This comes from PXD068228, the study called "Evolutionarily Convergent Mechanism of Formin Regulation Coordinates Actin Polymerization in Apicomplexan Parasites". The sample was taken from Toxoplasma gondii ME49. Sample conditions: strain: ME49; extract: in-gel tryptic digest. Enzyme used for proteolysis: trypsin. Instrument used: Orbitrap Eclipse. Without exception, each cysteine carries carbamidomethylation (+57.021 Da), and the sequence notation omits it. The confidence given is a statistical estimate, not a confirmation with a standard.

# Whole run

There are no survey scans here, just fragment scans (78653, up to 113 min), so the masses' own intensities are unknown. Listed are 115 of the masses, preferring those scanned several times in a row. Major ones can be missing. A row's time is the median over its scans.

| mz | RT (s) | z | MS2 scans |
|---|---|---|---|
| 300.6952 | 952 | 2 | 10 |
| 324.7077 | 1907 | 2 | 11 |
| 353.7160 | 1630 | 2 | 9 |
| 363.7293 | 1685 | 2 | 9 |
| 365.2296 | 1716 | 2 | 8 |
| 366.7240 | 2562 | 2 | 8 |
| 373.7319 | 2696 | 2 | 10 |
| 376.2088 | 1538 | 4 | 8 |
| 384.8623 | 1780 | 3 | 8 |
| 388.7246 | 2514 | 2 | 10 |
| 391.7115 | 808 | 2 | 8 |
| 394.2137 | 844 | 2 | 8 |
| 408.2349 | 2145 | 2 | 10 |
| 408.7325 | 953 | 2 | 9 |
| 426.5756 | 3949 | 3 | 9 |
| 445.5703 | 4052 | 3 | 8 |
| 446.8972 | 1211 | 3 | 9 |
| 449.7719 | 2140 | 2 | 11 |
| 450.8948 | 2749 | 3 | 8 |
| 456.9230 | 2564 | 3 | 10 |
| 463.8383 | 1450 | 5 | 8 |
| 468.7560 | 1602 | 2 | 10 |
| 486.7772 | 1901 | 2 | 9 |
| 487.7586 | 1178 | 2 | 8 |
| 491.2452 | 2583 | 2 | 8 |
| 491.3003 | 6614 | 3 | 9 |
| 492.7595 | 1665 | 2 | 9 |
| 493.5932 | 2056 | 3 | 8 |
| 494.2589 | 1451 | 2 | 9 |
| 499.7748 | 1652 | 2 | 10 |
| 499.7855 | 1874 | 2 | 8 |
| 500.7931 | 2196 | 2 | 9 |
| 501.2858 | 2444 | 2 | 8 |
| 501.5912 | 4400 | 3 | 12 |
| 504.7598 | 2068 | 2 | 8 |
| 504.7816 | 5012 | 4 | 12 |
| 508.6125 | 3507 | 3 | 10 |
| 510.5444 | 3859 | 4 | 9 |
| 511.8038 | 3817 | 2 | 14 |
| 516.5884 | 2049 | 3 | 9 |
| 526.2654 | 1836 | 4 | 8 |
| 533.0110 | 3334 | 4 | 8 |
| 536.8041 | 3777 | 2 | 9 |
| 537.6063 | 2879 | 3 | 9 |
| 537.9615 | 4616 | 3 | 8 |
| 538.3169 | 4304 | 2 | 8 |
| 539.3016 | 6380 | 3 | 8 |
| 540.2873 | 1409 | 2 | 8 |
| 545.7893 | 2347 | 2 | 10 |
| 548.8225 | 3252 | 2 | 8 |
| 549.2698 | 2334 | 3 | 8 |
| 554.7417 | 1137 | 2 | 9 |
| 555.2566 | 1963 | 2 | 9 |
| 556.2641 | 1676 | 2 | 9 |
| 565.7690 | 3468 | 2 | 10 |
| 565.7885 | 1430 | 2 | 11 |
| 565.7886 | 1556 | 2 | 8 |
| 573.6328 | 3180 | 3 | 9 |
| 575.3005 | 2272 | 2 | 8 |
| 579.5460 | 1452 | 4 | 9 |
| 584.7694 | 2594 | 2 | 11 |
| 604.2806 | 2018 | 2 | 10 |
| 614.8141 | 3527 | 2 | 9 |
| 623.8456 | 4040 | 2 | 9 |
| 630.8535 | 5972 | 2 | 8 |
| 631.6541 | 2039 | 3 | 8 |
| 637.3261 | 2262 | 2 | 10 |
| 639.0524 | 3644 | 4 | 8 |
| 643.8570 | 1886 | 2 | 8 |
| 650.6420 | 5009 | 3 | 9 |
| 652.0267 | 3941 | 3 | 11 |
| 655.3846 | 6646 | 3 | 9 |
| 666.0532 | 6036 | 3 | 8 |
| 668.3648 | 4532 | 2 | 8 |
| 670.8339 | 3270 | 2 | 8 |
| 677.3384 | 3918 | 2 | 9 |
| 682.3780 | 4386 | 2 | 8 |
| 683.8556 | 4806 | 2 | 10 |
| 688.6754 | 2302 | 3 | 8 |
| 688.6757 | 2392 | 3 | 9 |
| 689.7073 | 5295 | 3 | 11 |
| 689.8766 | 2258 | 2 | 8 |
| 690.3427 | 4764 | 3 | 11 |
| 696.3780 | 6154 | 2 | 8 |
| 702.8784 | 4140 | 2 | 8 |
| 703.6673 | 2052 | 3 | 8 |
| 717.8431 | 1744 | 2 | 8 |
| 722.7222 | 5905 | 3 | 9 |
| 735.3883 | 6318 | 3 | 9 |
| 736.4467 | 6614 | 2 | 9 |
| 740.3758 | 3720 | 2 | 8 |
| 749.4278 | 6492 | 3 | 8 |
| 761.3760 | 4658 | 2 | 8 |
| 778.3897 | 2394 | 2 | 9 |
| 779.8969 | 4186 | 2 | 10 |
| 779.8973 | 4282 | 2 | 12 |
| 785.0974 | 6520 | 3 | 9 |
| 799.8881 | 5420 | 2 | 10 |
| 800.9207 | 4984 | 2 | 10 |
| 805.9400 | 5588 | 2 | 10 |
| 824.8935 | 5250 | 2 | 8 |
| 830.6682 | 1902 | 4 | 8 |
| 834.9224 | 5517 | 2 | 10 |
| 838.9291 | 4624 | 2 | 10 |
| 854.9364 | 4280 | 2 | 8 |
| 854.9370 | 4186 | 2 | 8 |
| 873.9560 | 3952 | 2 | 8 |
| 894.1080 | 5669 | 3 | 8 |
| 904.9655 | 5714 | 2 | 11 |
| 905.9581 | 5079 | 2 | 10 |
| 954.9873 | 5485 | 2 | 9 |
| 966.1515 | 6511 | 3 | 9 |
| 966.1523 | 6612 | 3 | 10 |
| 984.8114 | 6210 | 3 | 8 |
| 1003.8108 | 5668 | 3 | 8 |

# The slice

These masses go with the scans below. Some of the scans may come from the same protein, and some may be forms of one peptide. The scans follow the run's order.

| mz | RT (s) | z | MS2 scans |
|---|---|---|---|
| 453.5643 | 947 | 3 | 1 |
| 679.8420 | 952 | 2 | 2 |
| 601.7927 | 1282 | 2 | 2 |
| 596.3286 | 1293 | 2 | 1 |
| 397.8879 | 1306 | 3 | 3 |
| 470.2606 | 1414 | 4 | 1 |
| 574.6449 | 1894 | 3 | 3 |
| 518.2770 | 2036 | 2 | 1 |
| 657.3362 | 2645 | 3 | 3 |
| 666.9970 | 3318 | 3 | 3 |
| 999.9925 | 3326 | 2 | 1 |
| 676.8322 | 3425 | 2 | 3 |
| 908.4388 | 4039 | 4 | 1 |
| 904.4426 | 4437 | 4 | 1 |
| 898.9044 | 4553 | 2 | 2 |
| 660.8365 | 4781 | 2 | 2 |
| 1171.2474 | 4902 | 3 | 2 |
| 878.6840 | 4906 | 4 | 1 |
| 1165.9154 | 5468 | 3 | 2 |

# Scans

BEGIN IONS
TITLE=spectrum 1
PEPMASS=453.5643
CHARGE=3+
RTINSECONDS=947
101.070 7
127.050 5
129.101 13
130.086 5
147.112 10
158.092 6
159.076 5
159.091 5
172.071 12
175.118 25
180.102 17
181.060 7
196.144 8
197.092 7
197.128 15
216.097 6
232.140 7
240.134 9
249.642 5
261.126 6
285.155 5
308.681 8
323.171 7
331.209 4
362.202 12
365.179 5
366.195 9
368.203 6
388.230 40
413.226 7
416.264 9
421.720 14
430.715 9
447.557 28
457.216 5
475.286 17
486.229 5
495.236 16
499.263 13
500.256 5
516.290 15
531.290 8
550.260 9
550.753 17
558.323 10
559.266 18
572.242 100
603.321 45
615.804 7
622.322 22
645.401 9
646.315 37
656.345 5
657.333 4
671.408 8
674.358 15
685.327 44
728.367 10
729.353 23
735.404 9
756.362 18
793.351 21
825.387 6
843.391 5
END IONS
Peak assignments:
572.24 b6+
603.32 y6+
685.33 b7+
388.23 y4+
447.56 prec-H2O+++
175.12 y1+
756.36 b8+
516.29 y5+
674.36 y7+
499.26 y5-NH3+
728.37 a8+
232.14 y2+
101.07 Imm-Q
825.39 b9-H2O+
216.10 SQ internal
158.09 y1-NH3+
159.08 AS internal
457.22 b5+
486.23 b10++
843.39 b9+
656.35 y7-H2O+
285.16 QGV internal
657.33 y7-NH3+
331.21 y3+
Proposed peptide: RGGEGDLASQGVGR, probability 99%
Protein: Omega secalin, putative (TGME49_231960, S8EZU9)

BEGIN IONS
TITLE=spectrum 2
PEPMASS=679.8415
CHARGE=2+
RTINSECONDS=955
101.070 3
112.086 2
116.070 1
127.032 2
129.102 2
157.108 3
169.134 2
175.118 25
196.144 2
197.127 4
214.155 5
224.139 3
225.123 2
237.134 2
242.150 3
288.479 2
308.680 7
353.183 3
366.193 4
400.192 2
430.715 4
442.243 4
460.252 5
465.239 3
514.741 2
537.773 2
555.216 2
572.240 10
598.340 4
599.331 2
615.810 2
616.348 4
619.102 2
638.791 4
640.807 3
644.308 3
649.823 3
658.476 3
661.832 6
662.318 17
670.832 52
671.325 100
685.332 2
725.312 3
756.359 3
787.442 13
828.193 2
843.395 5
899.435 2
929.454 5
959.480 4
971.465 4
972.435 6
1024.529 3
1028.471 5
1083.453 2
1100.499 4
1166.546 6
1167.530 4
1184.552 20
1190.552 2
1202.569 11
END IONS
The same neutral mass as scan 1, in a different charge state and at about the same time. The peaks in common include scan 1's b6+, b7+, b8+, b9+ and y1+.
Peak assignments:
671.33 prec-NH3++
670.83 prec-H2O++
175.12 y1+
1184.55 b13+
787.44 y8+
1202.57 y13+
572.24 b6+
1166.55 b13-H2O+
843.40 b9+
1028.47 b11+
959.48 y10+
1167.53 b13-NH3+
971.47 b10+
756.36 b8+
101.07 Imm-Q
157.11 y1-H2O+
112.09 Imm-R-NH3
685.33 b7+
514.74 b11++
555.22 b6-NH3+
400.19 b4+
Proposed peptide: RGGEGDLASQGVGR, probability 99%
Protein: Omega secalin, putative (TGME49_231960, S8EZU9)

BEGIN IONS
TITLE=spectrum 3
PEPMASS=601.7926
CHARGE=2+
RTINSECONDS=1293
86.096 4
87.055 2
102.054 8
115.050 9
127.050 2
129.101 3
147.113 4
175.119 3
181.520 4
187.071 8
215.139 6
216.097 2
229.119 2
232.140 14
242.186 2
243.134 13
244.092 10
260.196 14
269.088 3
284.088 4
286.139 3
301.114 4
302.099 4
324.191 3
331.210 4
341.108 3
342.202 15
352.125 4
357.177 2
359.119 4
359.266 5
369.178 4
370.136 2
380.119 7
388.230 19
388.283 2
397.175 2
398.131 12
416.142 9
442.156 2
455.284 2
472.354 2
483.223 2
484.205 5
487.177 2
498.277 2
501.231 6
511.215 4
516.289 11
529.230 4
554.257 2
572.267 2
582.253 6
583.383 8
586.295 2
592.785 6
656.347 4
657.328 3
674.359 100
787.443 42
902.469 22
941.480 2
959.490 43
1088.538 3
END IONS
Compared with scan 2, this peptide measures about 156.10 Da lighter. Shared peaks include scan 2's y1+, y8+ and y10+. Moved by the same mass: scan 2's b4+ to 244.09 (b3+ here), b6+ to 416.14 (b5+ here), b7+ to 529.23 (b6+ here).
Peak assignments:
674.36 y7+
959.49 y10+
787.44 y8+
902.47 y9+
388.23 y4+
232.14 y2+
398.13 b5-H2O+
516.29 y5+
244.09 b3+
416.14 b5+
115.05 b2+
187.07 GE internal
102.05 Imm-E
592.79 prec-H2O++
501.23 a6+
582.25 b7-H2O+
511.22 b6-H2O+
284.09 EGD-H2O internal
301.11 b4+
302.10 EGD internal
656.35 y7-H2O+
359.12 GEGD internal
86.10 Imm-L/I
529.23 b6+
331.21 y3+
175.12 y1+
286.14 GDL internal
657.33 y7-NH3+
1088.54 y11+
216.10 a3+
87.06 a2+
357.18 GDLA internal
229.12 DL internal
941.48 y10-H2O+
586.30 y6-NH3+
Proposed peptide: GGEGDLASQGVGR, probability 99%
Protein: Omega secalin, putative (TGME49_231960, S8EZU9)

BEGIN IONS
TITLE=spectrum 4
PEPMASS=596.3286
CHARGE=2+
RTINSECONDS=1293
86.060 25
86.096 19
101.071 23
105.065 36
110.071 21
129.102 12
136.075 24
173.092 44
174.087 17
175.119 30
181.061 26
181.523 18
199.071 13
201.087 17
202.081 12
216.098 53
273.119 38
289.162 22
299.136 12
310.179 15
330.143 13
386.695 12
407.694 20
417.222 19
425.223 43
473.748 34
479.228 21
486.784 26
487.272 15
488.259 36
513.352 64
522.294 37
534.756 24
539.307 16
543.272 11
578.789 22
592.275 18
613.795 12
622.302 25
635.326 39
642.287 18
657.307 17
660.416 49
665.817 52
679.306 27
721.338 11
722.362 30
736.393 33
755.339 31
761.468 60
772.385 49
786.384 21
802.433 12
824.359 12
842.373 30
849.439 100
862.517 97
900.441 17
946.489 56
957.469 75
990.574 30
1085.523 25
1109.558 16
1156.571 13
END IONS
Peak assignments:
862.52 y7+
513.35 y4+
761.47 y6+
660.42 y5+
175.12 y1+
990.57 y8+
679.31 b6+
486.78 y8-H2O++
101.07 Imm-Q
86.10 Imm-L/I
174.09 a2+
539.31 y9++
330.14 b3+
202.08 b2+
Proposed peptide: NSQTTFPLKR, probability 99%
Protein: Omega secalin, putative (TGME49_231960, S8EZU9)
Probably mixed in: SQGALSSAQGQHFAQGGR, 3+, precursor 596.29. Ions: b2+ 216.10, b3+ 273.12, y3+ 289.16, y4+ 417.22, y5+ 488.26, y6+ 635.33, y7+ 772.39, y8+ 900.44, y9+ 957.47, y10+ 1085.52

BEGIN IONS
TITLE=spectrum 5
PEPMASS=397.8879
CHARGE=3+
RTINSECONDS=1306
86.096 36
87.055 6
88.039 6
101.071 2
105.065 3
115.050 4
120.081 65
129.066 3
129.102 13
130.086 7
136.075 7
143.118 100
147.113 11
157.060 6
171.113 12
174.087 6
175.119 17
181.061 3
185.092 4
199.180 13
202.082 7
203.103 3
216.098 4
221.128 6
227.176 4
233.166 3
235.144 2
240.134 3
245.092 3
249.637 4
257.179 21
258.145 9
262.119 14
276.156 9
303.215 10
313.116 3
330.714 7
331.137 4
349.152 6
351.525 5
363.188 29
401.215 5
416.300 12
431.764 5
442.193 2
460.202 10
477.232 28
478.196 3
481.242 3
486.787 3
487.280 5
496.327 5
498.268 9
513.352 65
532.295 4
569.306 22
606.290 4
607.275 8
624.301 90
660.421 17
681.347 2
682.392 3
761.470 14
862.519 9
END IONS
Same neutral mass as scan 4, at another charge and at about the same time. Shared peaks include scan 4's b2+, y1+, y4+, y5+, y6+ and y7+.
Peak assignments:
120.08 Imm-F
513.35 y4+
86.10 Imm-L/I
257.18 y4++
660.42 y5+
175.12 y1+
761.47 y6+
416.30 y3+
303.22 y2+
862.52 y7+
330.71 y5++
202.08 b2+
174.09 a2+
87.06 a1+
496.33 y4-NH3+
487.28 y8-NH3++
431.76 y7++
486.79 y8-H2O++
313.12 b3-NH3+
101.07 Imm-Q
Proposed peptide: NSQTTFPLKR, probability 99%
Protein: Omega secalin, putative (TGME49_231960, S8EZU9)

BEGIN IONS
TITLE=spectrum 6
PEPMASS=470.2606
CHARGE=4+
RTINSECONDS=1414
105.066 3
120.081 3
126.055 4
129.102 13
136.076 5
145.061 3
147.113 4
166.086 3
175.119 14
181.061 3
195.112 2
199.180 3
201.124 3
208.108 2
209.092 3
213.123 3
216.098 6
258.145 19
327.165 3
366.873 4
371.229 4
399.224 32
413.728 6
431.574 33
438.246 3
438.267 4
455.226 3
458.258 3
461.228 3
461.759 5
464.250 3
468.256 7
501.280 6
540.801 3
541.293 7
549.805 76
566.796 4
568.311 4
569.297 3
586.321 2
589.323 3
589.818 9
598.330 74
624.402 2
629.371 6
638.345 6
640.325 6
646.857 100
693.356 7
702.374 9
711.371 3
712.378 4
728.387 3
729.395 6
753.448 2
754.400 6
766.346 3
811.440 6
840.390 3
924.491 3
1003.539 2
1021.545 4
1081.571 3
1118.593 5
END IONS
Peak assignments:
646.86 y12++
549.81 y10++
598.33 y11++
431.57 y12+++
399.22 y11+++
258.15 b3+
175.12 y1+
702.37 y13-NH3++
589.82 y11-NH3++
541.29 y10-NH3++
216.10 SQ internal
754.40 y14++
501.28 y9++
638.35 y12-NH3++
629.37 y6+
366.87 y10+++
568.31 b6-H2O+
371.23 b4+
540.80 y10-H2O++
458.26 b5+
569.30 b6-NH3+
327.17 PAAS internal
589.32 y11-H2O++
201.12 LS internal
1081.57 y10-NH3+
145.06 b2+
586.32 b6+
195.11 PP internal
Proposed peptide: SGLLSQPPPSERPAASKR, probability 99%
Protein: Omega secalin, putative (TGME49_231960, S8EZU9)

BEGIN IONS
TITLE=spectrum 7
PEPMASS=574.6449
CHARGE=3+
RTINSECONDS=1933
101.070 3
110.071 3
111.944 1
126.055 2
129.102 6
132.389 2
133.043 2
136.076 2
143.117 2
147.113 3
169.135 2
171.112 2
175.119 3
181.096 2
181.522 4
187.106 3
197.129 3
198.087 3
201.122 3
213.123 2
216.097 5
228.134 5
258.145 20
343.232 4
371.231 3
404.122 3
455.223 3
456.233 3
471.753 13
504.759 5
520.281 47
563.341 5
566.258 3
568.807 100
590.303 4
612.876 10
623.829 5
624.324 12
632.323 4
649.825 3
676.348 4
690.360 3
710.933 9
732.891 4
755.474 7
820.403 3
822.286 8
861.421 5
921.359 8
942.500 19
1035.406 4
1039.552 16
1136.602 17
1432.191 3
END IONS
Against scan 6, this peptide measures about 156.10 Da lighter. Recurring here: that scan's b3+ and b4+. Moved by the same mass, divided by the ion's charge: that scan's y10++ to 471.75 (y9++ here), y11++ to 520.28 (y10++ here), y12++ to 568.81 (y11++ here), y14++ to 676.35 (y13++ here).
Peak assignments:
568.81 y11++
520.28 y10++
258.15 b3+
942.50 y9+
1136.60 y11+
1039.55 y10+
471.75 y9++
624.32 y12-NH3++
129.10 y1-H2O+
623.83 y12-H2O++
216.10 SQ internal
228.13 y5-H2O++
676.35 y13++
732.89 y14++
343.23 a4+
371.23 b4+
147.11 y1+
198.09 SQ-H2O internal
101.07 Imm-Q
201.12 LS internal
171.11 GL internal
143.12 GL-CO internal
Proposed peptide: SGLLSQPPPSERPAASK, probability 90%
Protein: Omega secalin, putative (TGME49_231960, S8EZU9)

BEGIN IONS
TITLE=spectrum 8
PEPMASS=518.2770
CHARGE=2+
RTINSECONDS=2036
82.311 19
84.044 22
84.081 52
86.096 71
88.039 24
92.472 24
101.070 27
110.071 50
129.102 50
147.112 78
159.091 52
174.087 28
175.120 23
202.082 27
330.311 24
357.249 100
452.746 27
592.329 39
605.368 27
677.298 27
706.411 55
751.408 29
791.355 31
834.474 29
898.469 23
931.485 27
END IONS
Compared with scan 5, this peptide measures about 156.10 Da lighter. The peaks in common include that scan's b2+. Shifted by that mass: scan 5's y2+ to 147.11 (y1+ here), y4+ to 357.25 (y3+ here), y6+ to 605.37 (y5+ here), y7+ to 706.41 (y6+ here).
Peak assignments:
357.25 y3+
147.11 y1+
86.10 Imm-L/I
706.41 y6+
84.08 Imm-K-NH3
129.10 y1-H2O+
834.47 y7+
174.09 a2+
452.75 y8-NH3++
101.07 Imm-Q
605.37 y5+
202.08 b2+
84.04 Imm-Q-NH3
Proposed peptide: NSQTTFPLK, probability 99%
Protein: Omega secalin, putative (TGME49_231960, S8EZU9)

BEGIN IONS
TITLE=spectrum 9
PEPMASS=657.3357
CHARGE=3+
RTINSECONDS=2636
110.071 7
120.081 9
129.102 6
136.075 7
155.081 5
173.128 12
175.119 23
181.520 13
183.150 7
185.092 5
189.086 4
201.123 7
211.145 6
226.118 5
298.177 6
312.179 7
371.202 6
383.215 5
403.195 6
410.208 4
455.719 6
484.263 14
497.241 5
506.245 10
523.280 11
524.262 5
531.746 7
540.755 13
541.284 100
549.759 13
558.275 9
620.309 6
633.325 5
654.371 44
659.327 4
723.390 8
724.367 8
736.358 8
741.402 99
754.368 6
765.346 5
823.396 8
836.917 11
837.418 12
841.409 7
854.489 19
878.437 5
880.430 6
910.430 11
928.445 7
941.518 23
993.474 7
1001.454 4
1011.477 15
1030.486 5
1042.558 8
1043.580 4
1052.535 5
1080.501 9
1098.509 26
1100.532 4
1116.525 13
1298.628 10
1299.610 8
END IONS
Peak assignments:
541.28 y5+
741.40 y7+
654.37 y6+
1098.51 b12-H2O+
175.12 y1+
941.52 y9+
854.49 y8+
1011.48 b11-H2O+
484.26 y4+
1116.53 b12+
837.42 y17++ iso1
173.13 SL-CO internal
523.28 b5+
910.43 b10-H2O+
836.92 y17++
1298.63 b14-H2O+
1299.61 b14-NH3+
823.40 b9-H2O+
723.39 y7-H2O+
724.37 y15++
1042.56 y10+
736.36 b8-H2O+
928.45 b10+
183.15 a2+
312.18 y2+
201.12 SL internal
841.41 b9+
110.07 Imm-H
754.37 b8+
880.43 y18++
298.18 b3+
371.20 y7++
211.15 b2+
226.12 PQ internal
383.22 y3+
185.09 PS internal
524.26 y5-NH3+
189.09 ST internal
410.21 PSPQ internal
Proposed peptide: LPSPQGSSSSTSLSLGTAHR, probability 99%
Protein: Omega secalin, putative (TGME49_231960, S8EZU9)

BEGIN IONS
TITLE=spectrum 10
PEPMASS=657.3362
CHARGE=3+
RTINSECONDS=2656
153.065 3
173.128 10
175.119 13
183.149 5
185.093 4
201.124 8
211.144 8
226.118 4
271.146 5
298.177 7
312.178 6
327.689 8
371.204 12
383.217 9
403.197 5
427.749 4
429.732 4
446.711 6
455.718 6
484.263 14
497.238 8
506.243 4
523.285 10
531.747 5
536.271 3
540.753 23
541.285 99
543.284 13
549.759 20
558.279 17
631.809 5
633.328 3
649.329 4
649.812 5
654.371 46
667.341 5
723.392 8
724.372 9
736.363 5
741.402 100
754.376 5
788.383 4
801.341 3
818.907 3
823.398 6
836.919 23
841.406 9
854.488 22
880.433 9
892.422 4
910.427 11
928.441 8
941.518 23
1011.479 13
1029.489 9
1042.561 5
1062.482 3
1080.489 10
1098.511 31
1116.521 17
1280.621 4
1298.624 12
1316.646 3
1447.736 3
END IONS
The same precursor as scan 9 and at about the same time. Recurring here: that scan's y6+, y7+, y7++, y8+, y9+, y10+, y17++ and y18++.
Peak assignments:
741.40 y7+
541.29 y5+
654.37 y6+
1098.51 b12-H2O+
941.52 y9+
836.92 y17++
854.49 y8+
558.28 y17+++
1116.52 b12+
484.26 y4+
1011.48 b11-H2O+
175.12 y1+
371.20 y7++
1298.62 b14-H2O+
910.43 b10-H2O+
523.29 b5+
173.13 SL-CO internal
383.22 y3+
1029.49 b11+
880.43 y18++
841.41 b9+
211.14 b2+
723.39 y7-H2O+
201.12 SL internal
327.69 y6++
928.44 b10+
298.18 b3+
312.18 y2+
823.40 b9-H2O+
754.38 b8+
1042.56 y10+
271.15 y5++
736.36 b8-H2O+
183.15 a2+
667.34 b7+
649.33 b7-H2O+
185.09 PS internal
226.12 PQ internal
788.38 y16++
427.75 y8++
1316.65 b14+
Proposed peptide: LPSPQGSSSSTSLSLGTAHR, probability 95%
Protein: Omega secalin, putative (TGME49_231960, S8EZU9)

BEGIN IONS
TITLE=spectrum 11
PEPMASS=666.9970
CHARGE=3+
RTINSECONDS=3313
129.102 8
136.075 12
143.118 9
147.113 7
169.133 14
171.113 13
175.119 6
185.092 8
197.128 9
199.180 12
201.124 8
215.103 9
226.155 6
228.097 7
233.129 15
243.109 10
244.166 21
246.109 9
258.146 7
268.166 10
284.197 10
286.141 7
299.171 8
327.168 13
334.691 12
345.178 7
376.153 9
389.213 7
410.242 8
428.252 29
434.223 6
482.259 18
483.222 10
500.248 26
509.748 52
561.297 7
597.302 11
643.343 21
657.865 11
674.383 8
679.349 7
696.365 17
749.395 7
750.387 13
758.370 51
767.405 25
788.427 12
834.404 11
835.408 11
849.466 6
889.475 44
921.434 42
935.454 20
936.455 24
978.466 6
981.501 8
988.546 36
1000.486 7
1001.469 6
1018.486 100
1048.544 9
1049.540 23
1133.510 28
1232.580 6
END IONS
Peak assignments:
1018.49 y9+
509.75 y9++
758.37 y7+
921.43 y8+
428.25 y4+
1133.51 y10+
500.25 b5+
767.41 b8+
643.34 y6+
244.17 y2+
482.26 PVAVD internal
696.37 b7+
169.13 PV-CO internal
171.11 VA internal
136.08 Imm-Y
597.30 b6+
483.22 b5-NH3+
243.11 NQ internal
268.17 PVA internal
143.12 VA-CO internal
197.13 PV internal
215.10 VD internal
376.15 DPY internal
129.10 y1-H2O+
410.24 y4-H2O+
981.50 b10+
185.09 PS internal
286.14 AVD internal
679.35 b7-NH3+
147.11 y1+
749.40 b8-H2O+
258.15 b3+
1000.49 y9-H2O+
1001.47 y9-NH3+
1232.58 y11+
226.16 y2-H2O+
Proposed peptide: TGVNQPVAVDPYDNTPSPK, probability 99%
Protein: Omega secalin, putative (TGME49_231960, S8EZU9)
Probably mixed in: SGTVVTNLSEAVR, 2+, precursor 666.86. Ions: y1+ 175.12, b3+ 246.11, b4+ 345.18, y5+ 561.30, y6+ 674.38, y7+ 788.43, y8+ 889.48, y9+ 988.55

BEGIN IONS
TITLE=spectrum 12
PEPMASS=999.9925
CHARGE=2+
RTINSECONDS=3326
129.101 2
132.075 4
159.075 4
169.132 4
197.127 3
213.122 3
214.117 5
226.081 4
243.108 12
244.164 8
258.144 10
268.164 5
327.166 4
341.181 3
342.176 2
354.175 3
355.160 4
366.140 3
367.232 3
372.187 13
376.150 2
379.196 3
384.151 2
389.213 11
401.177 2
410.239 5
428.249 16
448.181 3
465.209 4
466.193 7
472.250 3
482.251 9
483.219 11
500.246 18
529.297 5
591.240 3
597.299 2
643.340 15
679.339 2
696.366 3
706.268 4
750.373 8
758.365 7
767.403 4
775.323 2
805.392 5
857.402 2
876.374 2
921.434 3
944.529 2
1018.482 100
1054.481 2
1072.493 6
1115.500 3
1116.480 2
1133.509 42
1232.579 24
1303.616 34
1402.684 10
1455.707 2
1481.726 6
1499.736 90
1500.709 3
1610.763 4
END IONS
Same neutral mass as scan 11, at another charge and at about the same time. Recurring here: scan 11's y2+, y4+, y6+, y7+, y8+, y9+, y10+ and y11+.
Peak assignments:
1018.48 y9+
1499.74 y14+
1133.51 y10+
1303.62 y12+
1232.58 y11+
500.25 b5+
428.25 y4+
643.34 y6+
372.19 b4+
243.11 NQ internal
483.22 b5-NH3+
1402.68 y13+
258.14 b3+
244.16 y2+
750.37 y14++
758.37 y7+
1481.73 y14-H2O+
529.30 y5+
805.39 y15-H2O++
268.16 PVA internal
410.24 y4-H2O+
214.12 VN internal
355.16 b4-NH3+
159.08 b2+
169.13 PV-CO internal
767.40 b8+
1610.76 y15-NH3+
1115.50 y10-H2O+
591.24 PYDNT internal
197.13 PV internal
696.37 b7+
921.43 y8+
367.23 PVAV internal
354.18 b4-H2O+
472.25 a5+
679.34 b7-NH3+
342.18 VNQ internal
597.30 b6+
129.10 y1-H2O+
1116.48 y10-NH3+
376.15 DPY internal
Proposed peptide: TGVNQPVAVDPYDNTPSPK, probability 99%
Protein: Omega secalin, putative (TGME49_231960, S8EZU9)

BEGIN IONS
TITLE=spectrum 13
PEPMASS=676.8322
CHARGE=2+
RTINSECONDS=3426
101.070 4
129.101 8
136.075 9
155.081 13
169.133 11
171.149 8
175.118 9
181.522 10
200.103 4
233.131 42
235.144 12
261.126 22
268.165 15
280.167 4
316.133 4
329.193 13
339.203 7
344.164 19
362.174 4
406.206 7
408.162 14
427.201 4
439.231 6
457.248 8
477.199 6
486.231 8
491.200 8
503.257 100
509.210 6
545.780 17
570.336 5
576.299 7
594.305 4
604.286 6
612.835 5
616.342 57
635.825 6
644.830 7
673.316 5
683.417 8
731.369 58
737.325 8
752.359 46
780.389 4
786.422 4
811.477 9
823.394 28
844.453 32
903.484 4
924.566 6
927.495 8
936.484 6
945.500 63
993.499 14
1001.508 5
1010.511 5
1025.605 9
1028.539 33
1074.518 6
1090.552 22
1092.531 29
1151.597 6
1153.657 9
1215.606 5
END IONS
Peak assignments:
503.26 y5+
945.50 y9+
731.37 y7+
616.34 y6+
233.13 a2+
1028.54 y10-CH4SO+
844.45 y8+
1092.53 y10+
261.13 b2+
344.16 b3-CH4SO+
268.17 IPG internal
408.16 b3+
155.08 PG internal
175.12 y1+
486.23 y5-NH3+
927.50 y9-H2O+
491.20 b4-H2O+
737.33 b6+
644.83 prec-CH4SO++
406.21 y4+
509.21 b4+
604.29 b5-H2O+
1074.52 y10-H2O+
477.20 M[+15.9949]TLD internal
594.31 y11-H2O++
362.17 LM[+15.9949]T internal
Proposed peptide: M[+15.9949]LM[+15.9949]TLDIPGSSR, probability 99%
Protein: Omega secalin, putative (TGME49_231960, S8EZU9)
Probably mixed in: AQQTLQLLQPGR, 2+, precursor 676.89. Ions: b2+ 200.10, y3+ 329.19, y5+ 570.34, y6+ 683.42, y7+ 811.48, y8+ 924.57, y9+ 1025.61

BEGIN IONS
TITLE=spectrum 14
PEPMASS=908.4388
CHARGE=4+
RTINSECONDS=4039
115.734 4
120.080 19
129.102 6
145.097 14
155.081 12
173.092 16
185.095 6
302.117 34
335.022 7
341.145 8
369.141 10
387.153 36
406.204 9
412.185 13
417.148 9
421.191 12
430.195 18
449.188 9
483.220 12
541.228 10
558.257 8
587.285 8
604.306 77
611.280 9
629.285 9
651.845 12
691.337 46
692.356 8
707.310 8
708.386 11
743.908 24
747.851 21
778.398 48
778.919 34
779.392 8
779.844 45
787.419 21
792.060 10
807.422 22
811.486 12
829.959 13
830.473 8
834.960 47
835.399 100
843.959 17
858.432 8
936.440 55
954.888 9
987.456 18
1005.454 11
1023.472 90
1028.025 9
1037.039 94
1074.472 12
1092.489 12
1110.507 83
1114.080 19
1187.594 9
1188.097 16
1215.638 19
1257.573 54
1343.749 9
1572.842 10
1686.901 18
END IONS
Peak assignments:
835.40 y9+
1037.04 b22++
1023.47 y11+
1110.51 y12+
604.31 y6+
936.44 y10+
1257.57 y13+
834.96 b18-H2O++
691.34 y7+
779.84 y16++
387.15 PSSD internal
778.92 b17-NH3++
302.12 PGM[+15.9949] internal
743.91 b16++
787.42 b17++
747.85 y16-CH4SO++
1114.08 b24++
120.08 Imm-F
1686.90 b18+
430.20 b5+
843.96 b18++
1188.10 b25++ iso1
173.09 b2+
145.10 a2+
412.19 b5-H2O+
155.08 b2-H2O+
651.85 b14++
1092.49 y12-H2O+
483.22 b6-H2O+
708.39 b15++
1005.45 y11-H2O+
792.06 b25+++
541.23 PSSDPG internal
406.20 y4+
1187.59 b25++
1028.03 b22-H2O++
417.15 DPGM[+15.9949] internal
611.28 b8-H2O+
629.29 b8+
449.19 PGM[+15.9949]F internal
341.15 b4-H2O+
858.43 b10+
587.29 y6-NH3+
558.26 b7+
Proposed peptide: TAEGAAGATKPPHLLASLPSSDPGM[+15.9949]FSSTGSSPTGSSR, probability 99%
Protein: Omega secalin, putative (TGME49_231960, S8EZU9)

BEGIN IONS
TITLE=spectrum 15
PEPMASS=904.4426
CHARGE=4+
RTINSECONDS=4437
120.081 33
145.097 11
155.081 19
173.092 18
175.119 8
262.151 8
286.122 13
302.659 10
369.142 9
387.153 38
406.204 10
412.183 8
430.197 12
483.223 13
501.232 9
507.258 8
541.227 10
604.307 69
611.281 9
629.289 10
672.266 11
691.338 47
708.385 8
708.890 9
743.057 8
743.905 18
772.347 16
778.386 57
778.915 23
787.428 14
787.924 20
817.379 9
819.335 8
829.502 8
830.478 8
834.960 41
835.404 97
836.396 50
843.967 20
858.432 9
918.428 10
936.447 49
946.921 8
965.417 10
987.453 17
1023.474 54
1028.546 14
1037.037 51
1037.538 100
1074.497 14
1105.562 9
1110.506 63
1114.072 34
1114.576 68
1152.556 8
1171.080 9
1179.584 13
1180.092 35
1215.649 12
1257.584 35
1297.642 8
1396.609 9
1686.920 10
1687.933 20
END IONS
Compared with scan 14, the neutral mass is about 15.98 Da lighter. Recurring here: scan 14's y4+, y6+, y7+, y9+, y10+, y11+, y12+ and y13+. Moved by the same mass, divided by the ion's charge: scan 14's b25++ to 1179.58.
Peak assignments:
1037.54 b22++ iso1
835.40 y9+
604.31 y6+
1114.58 b24++ iso1
1110.51 y12+
1023.47 y11+
1037.04 b22++
936.45 y10+
691.34 y7+
834.96 b18-H2O++
387.15 PSSD internal
1257.58 y13+
1114.07 b24++
120.08 Imm-F
778.92 b17-NH3++
843.97 b18++
787.92 b17++ iso1
155.08 b2-H2O+
743.91 b16++
173.09 b2+
787.43 b17++
483.22 b6-H2O+
286.12 PGM internal
1179.58 b25++
430.20 b5+
145.10 a2+
302.66 y6++
406.20 y4+
918.43 y10-H2O+
541.23 PSSDPG internal
629.29 b8+
1686.92 b18+
1105.56 b24-NH3++
858.43 b10+
501.23 b6+
817.38 y9-H2O+
708.89 b15++ iso1
1171.08 b25-NH3++
611.28 b8-H2O+
175.12 y1+
412.18 b5-H2O+
743.06 b24+++
262.15 y2+
708.39 b15++
507.26 y5+
Proposed peptide: TAEGAAGATKPPHLLASLPSSDPGMFSSTGSSPTGSSR, probability 99%
Protein: Omega secalin, putative (TGME49_231960, S8EZU9)

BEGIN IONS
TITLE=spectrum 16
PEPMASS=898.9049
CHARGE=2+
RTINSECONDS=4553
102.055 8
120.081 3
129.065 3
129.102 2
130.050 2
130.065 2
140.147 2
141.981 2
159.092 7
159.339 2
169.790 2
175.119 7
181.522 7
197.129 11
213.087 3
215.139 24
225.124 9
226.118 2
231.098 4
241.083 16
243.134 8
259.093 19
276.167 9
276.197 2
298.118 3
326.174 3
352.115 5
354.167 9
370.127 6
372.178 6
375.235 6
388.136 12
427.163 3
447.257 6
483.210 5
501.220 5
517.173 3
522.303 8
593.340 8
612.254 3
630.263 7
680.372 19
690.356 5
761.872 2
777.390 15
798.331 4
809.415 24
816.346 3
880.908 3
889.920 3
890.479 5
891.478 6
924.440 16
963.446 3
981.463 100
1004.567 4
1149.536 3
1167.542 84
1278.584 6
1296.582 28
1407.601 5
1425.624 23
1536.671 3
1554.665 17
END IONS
Peak assignments:
981.46 y9+
1167.54 y10+
1296.58 y11+
809.42 y7+
215.14 a2+
1425.62 y12+
680.37 y6+
259.09 EE internal
1554.67 y13+
924.44 y8+
241.08 EE-H2O internal
388.14 EEE internal
276.17 y2+
354.17 b3-H2O+
225.12 b2-H2O+
593.34 y5+
243.13 b2+
522.30 y4+
102.06 a1+
159.09 Imm-W
175.12 y1+
630.26 b5+
1278.58 y11-H2O+
370.13 EEE-H2O internal
375.24 y3+
372.18 b3+
501.22 b4+
483.21 b4-H2O+
798.33 b6-H2O+
231.10 EE-CO internal
963.45 y9-H2O+
612.25 b5-H2O+
1149.54 y10-H2O+
120.08 Imm-F
1536.67 y13-H2O+
816.35 b6+
Proposed peptide: EIEEEWGDESAFVTR, probability 99%
Protein: Omega secalin, putative (TGME49_231960, S8EZU9)

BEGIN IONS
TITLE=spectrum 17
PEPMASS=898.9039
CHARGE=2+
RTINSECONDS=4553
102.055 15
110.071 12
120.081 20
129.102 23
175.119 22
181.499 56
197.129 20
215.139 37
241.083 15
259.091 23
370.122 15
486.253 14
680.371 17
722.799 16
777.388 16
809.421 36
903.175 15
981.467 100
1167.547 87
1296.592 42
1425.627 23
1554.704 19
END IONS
The same precursor as scan 16 and at about the same time. Recurring here: that scan's y1+, y6+, y7+, y9+, y10+, y11+ and y12+.
Peak assignments:
981.47 y9+
1167.55 y10+
1296.59 y11+
215.14 a2+
809.42 y7+
259.09 EE internal
1425.63 y12+
175.12 y1+
120.08 Imm-F
680.37 y6+
102.06 a1+
241.08 EE-H2O internal
Proposed peptide: EIEEEWGDESAFVTR, probability 95%
Protein: Omega secalin, putative (TGME49_231960, S8EZU9)

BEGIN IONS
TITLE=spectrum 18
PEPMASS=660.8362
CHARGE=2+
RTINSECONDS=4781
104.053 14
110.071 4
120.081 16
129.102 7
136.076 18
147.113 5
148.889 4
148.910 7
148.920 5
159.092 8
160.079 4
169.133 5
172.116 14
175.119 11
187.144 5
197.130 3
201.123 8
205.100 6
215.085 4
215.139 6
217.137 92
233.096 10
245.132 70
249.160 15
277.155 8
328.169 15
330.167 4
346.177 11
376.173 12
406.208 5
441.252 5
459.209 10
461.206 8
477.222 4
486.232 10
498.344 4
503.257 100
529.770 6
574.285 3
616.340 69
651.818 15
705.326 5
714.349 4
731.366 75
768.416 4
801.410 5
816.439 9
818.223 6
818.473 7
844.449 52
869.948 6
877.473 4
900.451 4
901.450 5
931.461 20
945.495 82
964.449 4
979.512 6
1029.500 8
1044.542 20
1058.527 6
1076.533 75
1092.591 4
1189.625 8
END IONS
Against scan 13, this peptide measures about 31.99 Da lighter. Shared peaks include scan 13's y1+, y4+, y5+, y6+, y7+, y8+ and y9+. Shifted by that mass: that scan's b3+ to 376.17, b4+ to 477.22, b6+ to 705.33.
Peak assignments:
503.26 y5+
217.14 a2+
945.50 y9+
1076.53 y10+
731.37 y7+
245.13 b2+
616.34 y6+
844.45 y8+
328.17 LMT-H2O internal
104.05 Imm-M
376.17 b3+
346.18 LMT internal
175.12 y1+
233.10 MT internal
459.21 b4-H2O+
486.23 y5-NH3+
461.21 MTLD internal
1189.63 y11+
205.10 MT-CO internal
529.77 y10-H2O++
1058.53 y10-H2O+
215.14 TL internal
187.14 TL-CO internal
406.21 y4+
705.33 b6+
330.17 TLD internal
477.22 b4+
215.09 MT-H2O internal
714.35 y7-NH3+
197.13 TL-H2O internal
Proposed peptide: MLMTLDIPGSSR, probability 99%
Protein: Omega secalin, putative (TGME49_231960, S8EZU9)

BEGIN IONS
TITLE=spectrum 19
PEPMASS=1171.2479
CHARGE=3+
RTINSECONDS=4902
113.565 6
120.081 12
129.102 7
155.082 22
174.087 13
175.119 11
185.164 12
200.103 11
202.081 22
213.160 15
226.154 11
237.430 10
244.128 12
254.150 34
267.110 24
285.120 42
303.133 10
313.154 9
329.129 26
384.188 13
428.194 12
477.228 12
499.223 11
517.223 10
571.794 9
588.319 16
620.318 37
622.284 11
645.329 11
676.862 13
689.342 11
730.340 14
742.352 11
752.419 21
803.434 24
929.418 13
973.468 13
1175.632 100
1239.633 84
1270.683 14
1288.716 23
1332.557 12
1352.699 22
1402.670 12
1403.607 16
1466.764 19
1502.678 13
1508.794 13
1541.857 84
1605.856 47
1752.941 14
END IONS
Peak assignments:
1175.63 y11-CH4SO+
1239.63 y11+
1541.86 y15-CH4SO+
1605.86 y15+
285.12 b3-H2O+
620.32 y11++
254.15 PGV internal
803.43 y15++
1288.72 y12-CH4SO+
202.08 b2+
1352.70 y12+
155.08 PG internal
752.42 y6+
588.32 y11-CH4SO++
213.16 VL internal
1752.94 y16+
1508.79 y14+
174.09 a2+
676.86 y12++
384.19 b4-H2O+
120.08 Imm-F
244.13 SGV internal
185.16 VL-CO internal
175.12 y1+
200.10 AQ internal
499.22 b5-H2O+
303.13 b3+
517.22 b5+
571.79 y10++
313.15 PGAS internal
Proposed peptide: NSTVDPGASSSSGVSGVAQAFPGVLPGSVM[+15.9949]HQALQR, probability 90%
Protein: Omega secalin, putative (TGME49_231960, S8EZU9)

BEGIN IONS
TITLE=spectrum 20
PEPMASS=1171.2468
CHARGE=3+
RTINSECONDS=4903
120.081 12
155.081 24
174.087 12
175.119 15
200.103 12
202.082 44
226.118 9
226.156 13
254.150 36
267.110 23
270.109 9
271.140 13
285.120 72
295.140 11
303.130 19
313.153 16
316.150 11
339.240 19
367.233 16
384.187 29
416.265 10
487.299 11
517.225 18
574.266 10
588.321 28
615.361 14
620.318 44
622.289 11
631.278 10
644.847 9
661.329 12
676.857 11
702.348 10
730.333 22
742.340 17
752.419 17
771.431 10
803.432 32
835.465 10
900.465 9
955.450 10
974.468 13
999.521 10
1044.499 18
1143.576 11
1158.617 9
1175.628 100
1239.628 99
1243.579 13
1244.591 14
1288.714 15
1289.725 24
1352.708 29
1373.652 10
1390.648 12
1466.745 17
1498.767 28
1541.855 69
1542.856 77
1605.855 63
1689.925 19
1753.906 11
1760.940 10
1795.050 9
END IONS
Same precursor as scan 19 and at about the same time. Shared peaks include scan 19's y1+, y6+, y11+, y11++, y12+, y12++, y15+ and y15++.
Peak assignments:
1175.63 y11-CH4SO+
1239.63 y11+
1542.86 y15-CH4SO+ iso1
285.12 b3-H2O+
1541.86 y15-CH4SO+
1605.86 y15+
202.08 b2+
620.32 y11++
254.15 PGV internal
803.43 y15++
384.19 b4-H2O+
1352.71 y12+
588.32 y11-CH4SO++
155.08 PG internal
303.13 b3+
517.23 b5+
742.34 b8+
752.42 y6+
367.23 PGVL internal
313.15 PGAS internal
175.12 y1+
1288.71 y12-CH4SO+
615.36 y5+
271.14 AQA internal
174.09 a2+
120.08 Imm-F
200.10 AQ internal
316.15 TVD internal
487.30 y4+
676.86 y12++
416.27 y3+
771.43 y15-CH4SO++
226.12 PGA internal
270.11 DPG internal
Proposed peptide: NSTVDPGASSSSGVSGVAQAFPGVLPGSVM[+15.9949]HQALQR, probability 90%
Protein: Omega secalin, putative (TGME49_231960, S8EZU9)

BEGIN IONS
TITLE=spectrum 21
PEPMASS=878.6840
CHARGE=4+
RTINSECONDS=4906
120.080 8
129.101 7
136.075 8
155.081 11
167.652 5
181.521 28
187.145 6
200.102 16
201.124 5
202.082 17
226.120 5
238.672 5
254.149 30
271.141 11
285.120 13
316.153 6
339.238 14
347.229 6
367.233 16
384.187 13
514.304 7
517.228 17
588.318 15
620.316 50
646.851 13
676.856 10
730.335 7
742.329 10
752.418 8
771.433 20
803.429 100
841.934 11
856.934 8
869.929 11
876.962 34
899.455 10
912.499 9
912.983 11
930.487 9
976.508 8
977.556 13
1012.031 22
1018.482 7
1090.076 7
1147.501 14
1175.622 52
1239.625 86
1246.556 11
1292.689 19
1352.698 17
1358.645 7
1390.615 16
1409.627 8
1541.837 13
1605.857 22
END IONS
Same neutral mass as scan 20, at another charge and at about the same time. The peaks in common include scan 20's b8+, y6+, y11+, y11++, y12+, y12++, y15+ and y15++.
Peak assignments:
803.43 y15++
1239.63 y11+
1175.62 y11-CH4SO+
620.32 y11++
876.96 y16++
254.15 PGV internal
1012.03 y19++
1605.86 y15+
771.43 y15-CH4SO++
1352.70 y12+
202.08 b2+
517.23 b5+
200.10 AQ internal
367.23 PGVL internal
1390.62 b16+
588.32 y11-CH4SO++
1147.50 b13+
285.12 b3-H2O+
384.19 b4-H2O+
271.14 AQA internal
155.08 PG internal
1246.56 b14+
899.46 y7+
676.86 y12++
742.33 b8+
752.42 y6+
120.08 Imm-F
976.51 y18++
1090.08 y21++
226.12 PGA internal
201.12 TV internal
Proposed peptide: NSTVDPGASSSSGVSGVAQAFPGVLPGSVM[+15.9949]HQALQR, probability 90%
Protein: Omega secalin, putative (TGME49_231960, S8EZU9)

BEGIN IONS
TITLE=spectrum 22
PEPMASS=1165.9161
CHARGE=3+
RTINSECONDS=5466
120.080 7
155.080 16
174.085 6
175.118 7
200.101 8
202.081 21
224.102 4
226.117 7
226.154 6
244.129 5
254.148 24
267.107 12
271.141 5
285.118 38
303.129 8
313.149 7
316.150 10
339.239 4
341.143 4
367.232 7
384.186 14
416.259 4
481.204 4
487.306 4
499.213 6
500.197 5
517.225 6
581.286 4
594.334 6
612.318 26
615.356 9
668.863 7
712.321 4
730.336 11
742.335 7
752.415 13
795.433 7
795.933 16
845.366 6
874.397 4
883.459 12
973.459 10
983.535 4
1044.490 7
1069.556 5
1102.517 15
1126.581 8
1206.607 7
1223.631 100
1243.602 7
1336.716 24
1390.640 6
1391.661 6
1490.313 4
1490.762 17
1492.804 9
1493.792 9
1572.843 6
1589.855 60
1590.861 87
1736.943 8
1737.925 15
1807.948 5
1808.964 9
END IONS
Compared with scan 21, the neutral mass is about 15.98 Da lighter. Recurring here: scan 21's b2+, b5+, b8+ and y6+. Shifted by that mass, divided by the ion's charge: scan 21's y7+ to 883.46, y11+ to 1223.63, y11++ to 612.32, y12+ to 1336.72, y12++ to 668.86.
Peak assignments:
1223.63 y11+
1590.86 y15+ iso1
1589.86 y15+
285.12 b3-H2O+
612.32 y11++
1336.72 y12+
254.15 PGV internal
202.08 b2+
155.08 PG internal
384.19 b4-H2O+
752.42 y6+
883.46 y7+
316.15 TVD internal
1808.96 y17+ iso1
615.36 y5+
1492.80 y14+
303.13 b3+
200.10 AQ internal
1126.58 y10+
120.08 Imm-F
175.12 y1+
1206.61 y11-NH3+
795.43 y15++
668.86 y12++
367.23 PGVL internal
226.12 PGA internal
742.34 b8+
313.15 PGAS internal
517.23 b5+
174.09 a2+
499.21 b5-H2O+
1572.84 y15-NH3+
271.14 AQA internal
500.20 b5-NH3+
1807.95 y17+
244.13 SGV internal
1069.56 y9+
341.14 DPGA internal
416.26 y3+
Proposed peptide: NSTVDPGASSSSGVSGVAQAFPGVLPGSVMHQALQR, probability 99%
Protein: Omega secalin, putative (TGME49_231960, S8EZU9)

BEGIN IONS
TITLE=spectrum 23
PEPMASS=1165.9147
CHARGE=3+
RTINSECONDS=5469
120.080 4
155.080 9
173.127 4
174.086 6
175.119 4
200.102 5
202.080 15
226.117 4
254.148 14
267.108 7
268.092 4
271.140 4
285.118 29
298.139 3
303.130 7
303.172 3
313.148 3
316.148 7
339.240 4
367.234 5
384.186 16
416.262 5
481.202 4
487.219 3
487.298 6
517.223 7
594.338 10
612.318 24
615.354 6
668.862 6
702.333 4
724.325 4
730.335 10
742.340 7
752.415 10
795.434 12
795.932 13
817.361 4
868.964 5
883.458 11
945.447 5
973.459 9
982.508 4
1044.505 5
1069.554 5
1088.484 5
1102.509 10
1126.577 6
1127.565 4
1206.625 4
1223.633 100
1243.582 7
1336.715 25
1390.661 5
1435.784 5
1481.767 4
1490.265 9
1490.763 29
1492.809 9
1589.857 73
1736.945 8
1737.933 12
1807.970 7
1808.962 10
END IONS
The same precursor as scan 22 and at about the same time. The peaks in common include scan 22's y11+, y11++, y12+, y12++, y14+, y15+, y15++ and y17+.
Peak assignments:
1223.63 y11+
1589.86 y15+
285.12 b3-H2O+
1490.76 y31++ iso1
1336.72 y12+
612.32 y11++
384.19 b4-H2O+
202.08 b2+
254.15 PGV internal
795.93 y15++ iso1
795.43 y15++
883.46 y7+
752.42 y6+
1808.96 y17+ iso1
1490.27 y31++
155.08 PG internal
1492.81 y14+
1736.95 y16+
1807.97 y17+
303.13 b3+
316.15 TVD internal
517.22 b5+
742.34 b8+
615.35 y5+
487.30 y4+
174.09 a2+
668.86 y12++
1126.58 y10+
1069.55 y9+
868.96 y16++
1435.78 y13+
200.10 AQ internal
367.23 PGVL internal
416.26 y3+
175.12 y1+
226.12 PGA internal
120.08 Imm-F
271.14 AQA internal
724.33 b8-H2O+
298.14 TVD-H2O internal
313.15 PGAS internal
303.17 y2+
Proposed peptide: NSTVDPGASSSSGVSGVAQAFPGVLPGSVMHQALQR, probability 99%
Protein: Omega secalin, putative (TGME49_231960, S8EZU9)

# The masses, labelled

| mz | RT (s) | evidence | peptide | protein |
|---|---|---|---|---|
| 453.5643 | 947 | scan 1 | RGGEGDLASQGVGR | Omega secalin, putative (S8EZU9) |
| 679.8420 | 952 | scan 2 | RGGEGDLASQGVGR | Omega secalin, putative (S8EZU9) |
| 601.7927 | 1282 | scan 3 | GGEGDLASQGVGR | Omega secalin, putative (S8EZU9) |
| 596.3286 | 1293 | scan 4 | NSQTTFPLKR | Omega secalin, putative (S8EZU9) |
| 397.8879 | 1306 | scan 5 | NSQTTFPLKR | Omega secalin, putative (S8EZU9) |
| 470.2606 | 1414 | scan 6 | SGLLSQPPPSERPAASKR | Omega secalin, putative (S8EZU9) |
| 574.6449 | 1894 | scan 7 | SGLLSQPPPSERPAASK | Omega secalin, putative (S8EZU9) |
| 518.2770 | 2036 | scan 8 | NSQTTFPLK | Omega secalin, putative (S8EZU9) |
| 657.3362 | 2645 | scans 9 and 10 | LPSPQGSSSSTSLSLGTAHR | Omega secalin, putative (S8EZU9) |
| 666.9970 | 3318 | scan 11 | TGVNQPVAVDPYDNTPSPK | Omega secalin, putative (S8EZU9) |
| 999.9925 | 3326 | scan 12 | TGVNQPVAVDPYDNTPSPK | Omega secalin, putative (S8EZU9) |
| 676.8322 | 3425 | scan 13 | M[+15.9949]LM[+15.9949]TLDIPGSSR | Omega secalin, putative (S8EZU9) |
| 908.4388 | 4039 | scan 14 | TAEGAAGATKPPHLLASLPSSDPGM[+15.9949]FSSTGSSPTGSSR | Omega secalin, putative (S8EZU9) |
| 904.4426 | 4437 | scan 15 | TAEGAAGATKPPHLLASLPSSDPGMFSSTGSSPTGSSR | Omega secalin, putative (S8EZU9) |
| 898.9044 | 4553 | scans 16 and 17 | EIEEEWGDESAFVTR | Omega secalin, putative (S8EZU9) |
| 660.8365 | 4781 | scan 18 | MLMTLDIPGSSR | Omega secalin, putative (S8EZU9) |
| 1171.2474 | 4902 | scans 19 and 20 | NSTVDPGASSSSGVSGVAQAFPGVLPGSVM[+15.9949]HQALQR | Omega secalin, putative (S8EZU9) |
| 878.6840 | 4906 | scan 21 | NSTVDPGASSSSGVSGVAQAFPGVLPGSVM[+15.9949]HQALQR | Omega secalin, putative (S8EZU9) |
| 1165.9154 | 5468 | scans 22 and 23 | NSTVDPGASSSSGVSGVAQAFPGVLPGSVMHQALQR | Omega secalin, putative (S8EZU9) |

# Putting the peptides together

- Scans 1, 2, 3, 4, 5, 6, 7, 8, 9, 10, 11, 12, 13, 14, 15, 16, 17, 18, 19, 20, 21, 22 and 23: 12 peptides of Omega secalin, putative (TGME49_231960, S8EZU9). These scans cover residues 115-129, 348-401, 406-438, 446-513 and 1125-1136 of its 1904 residues.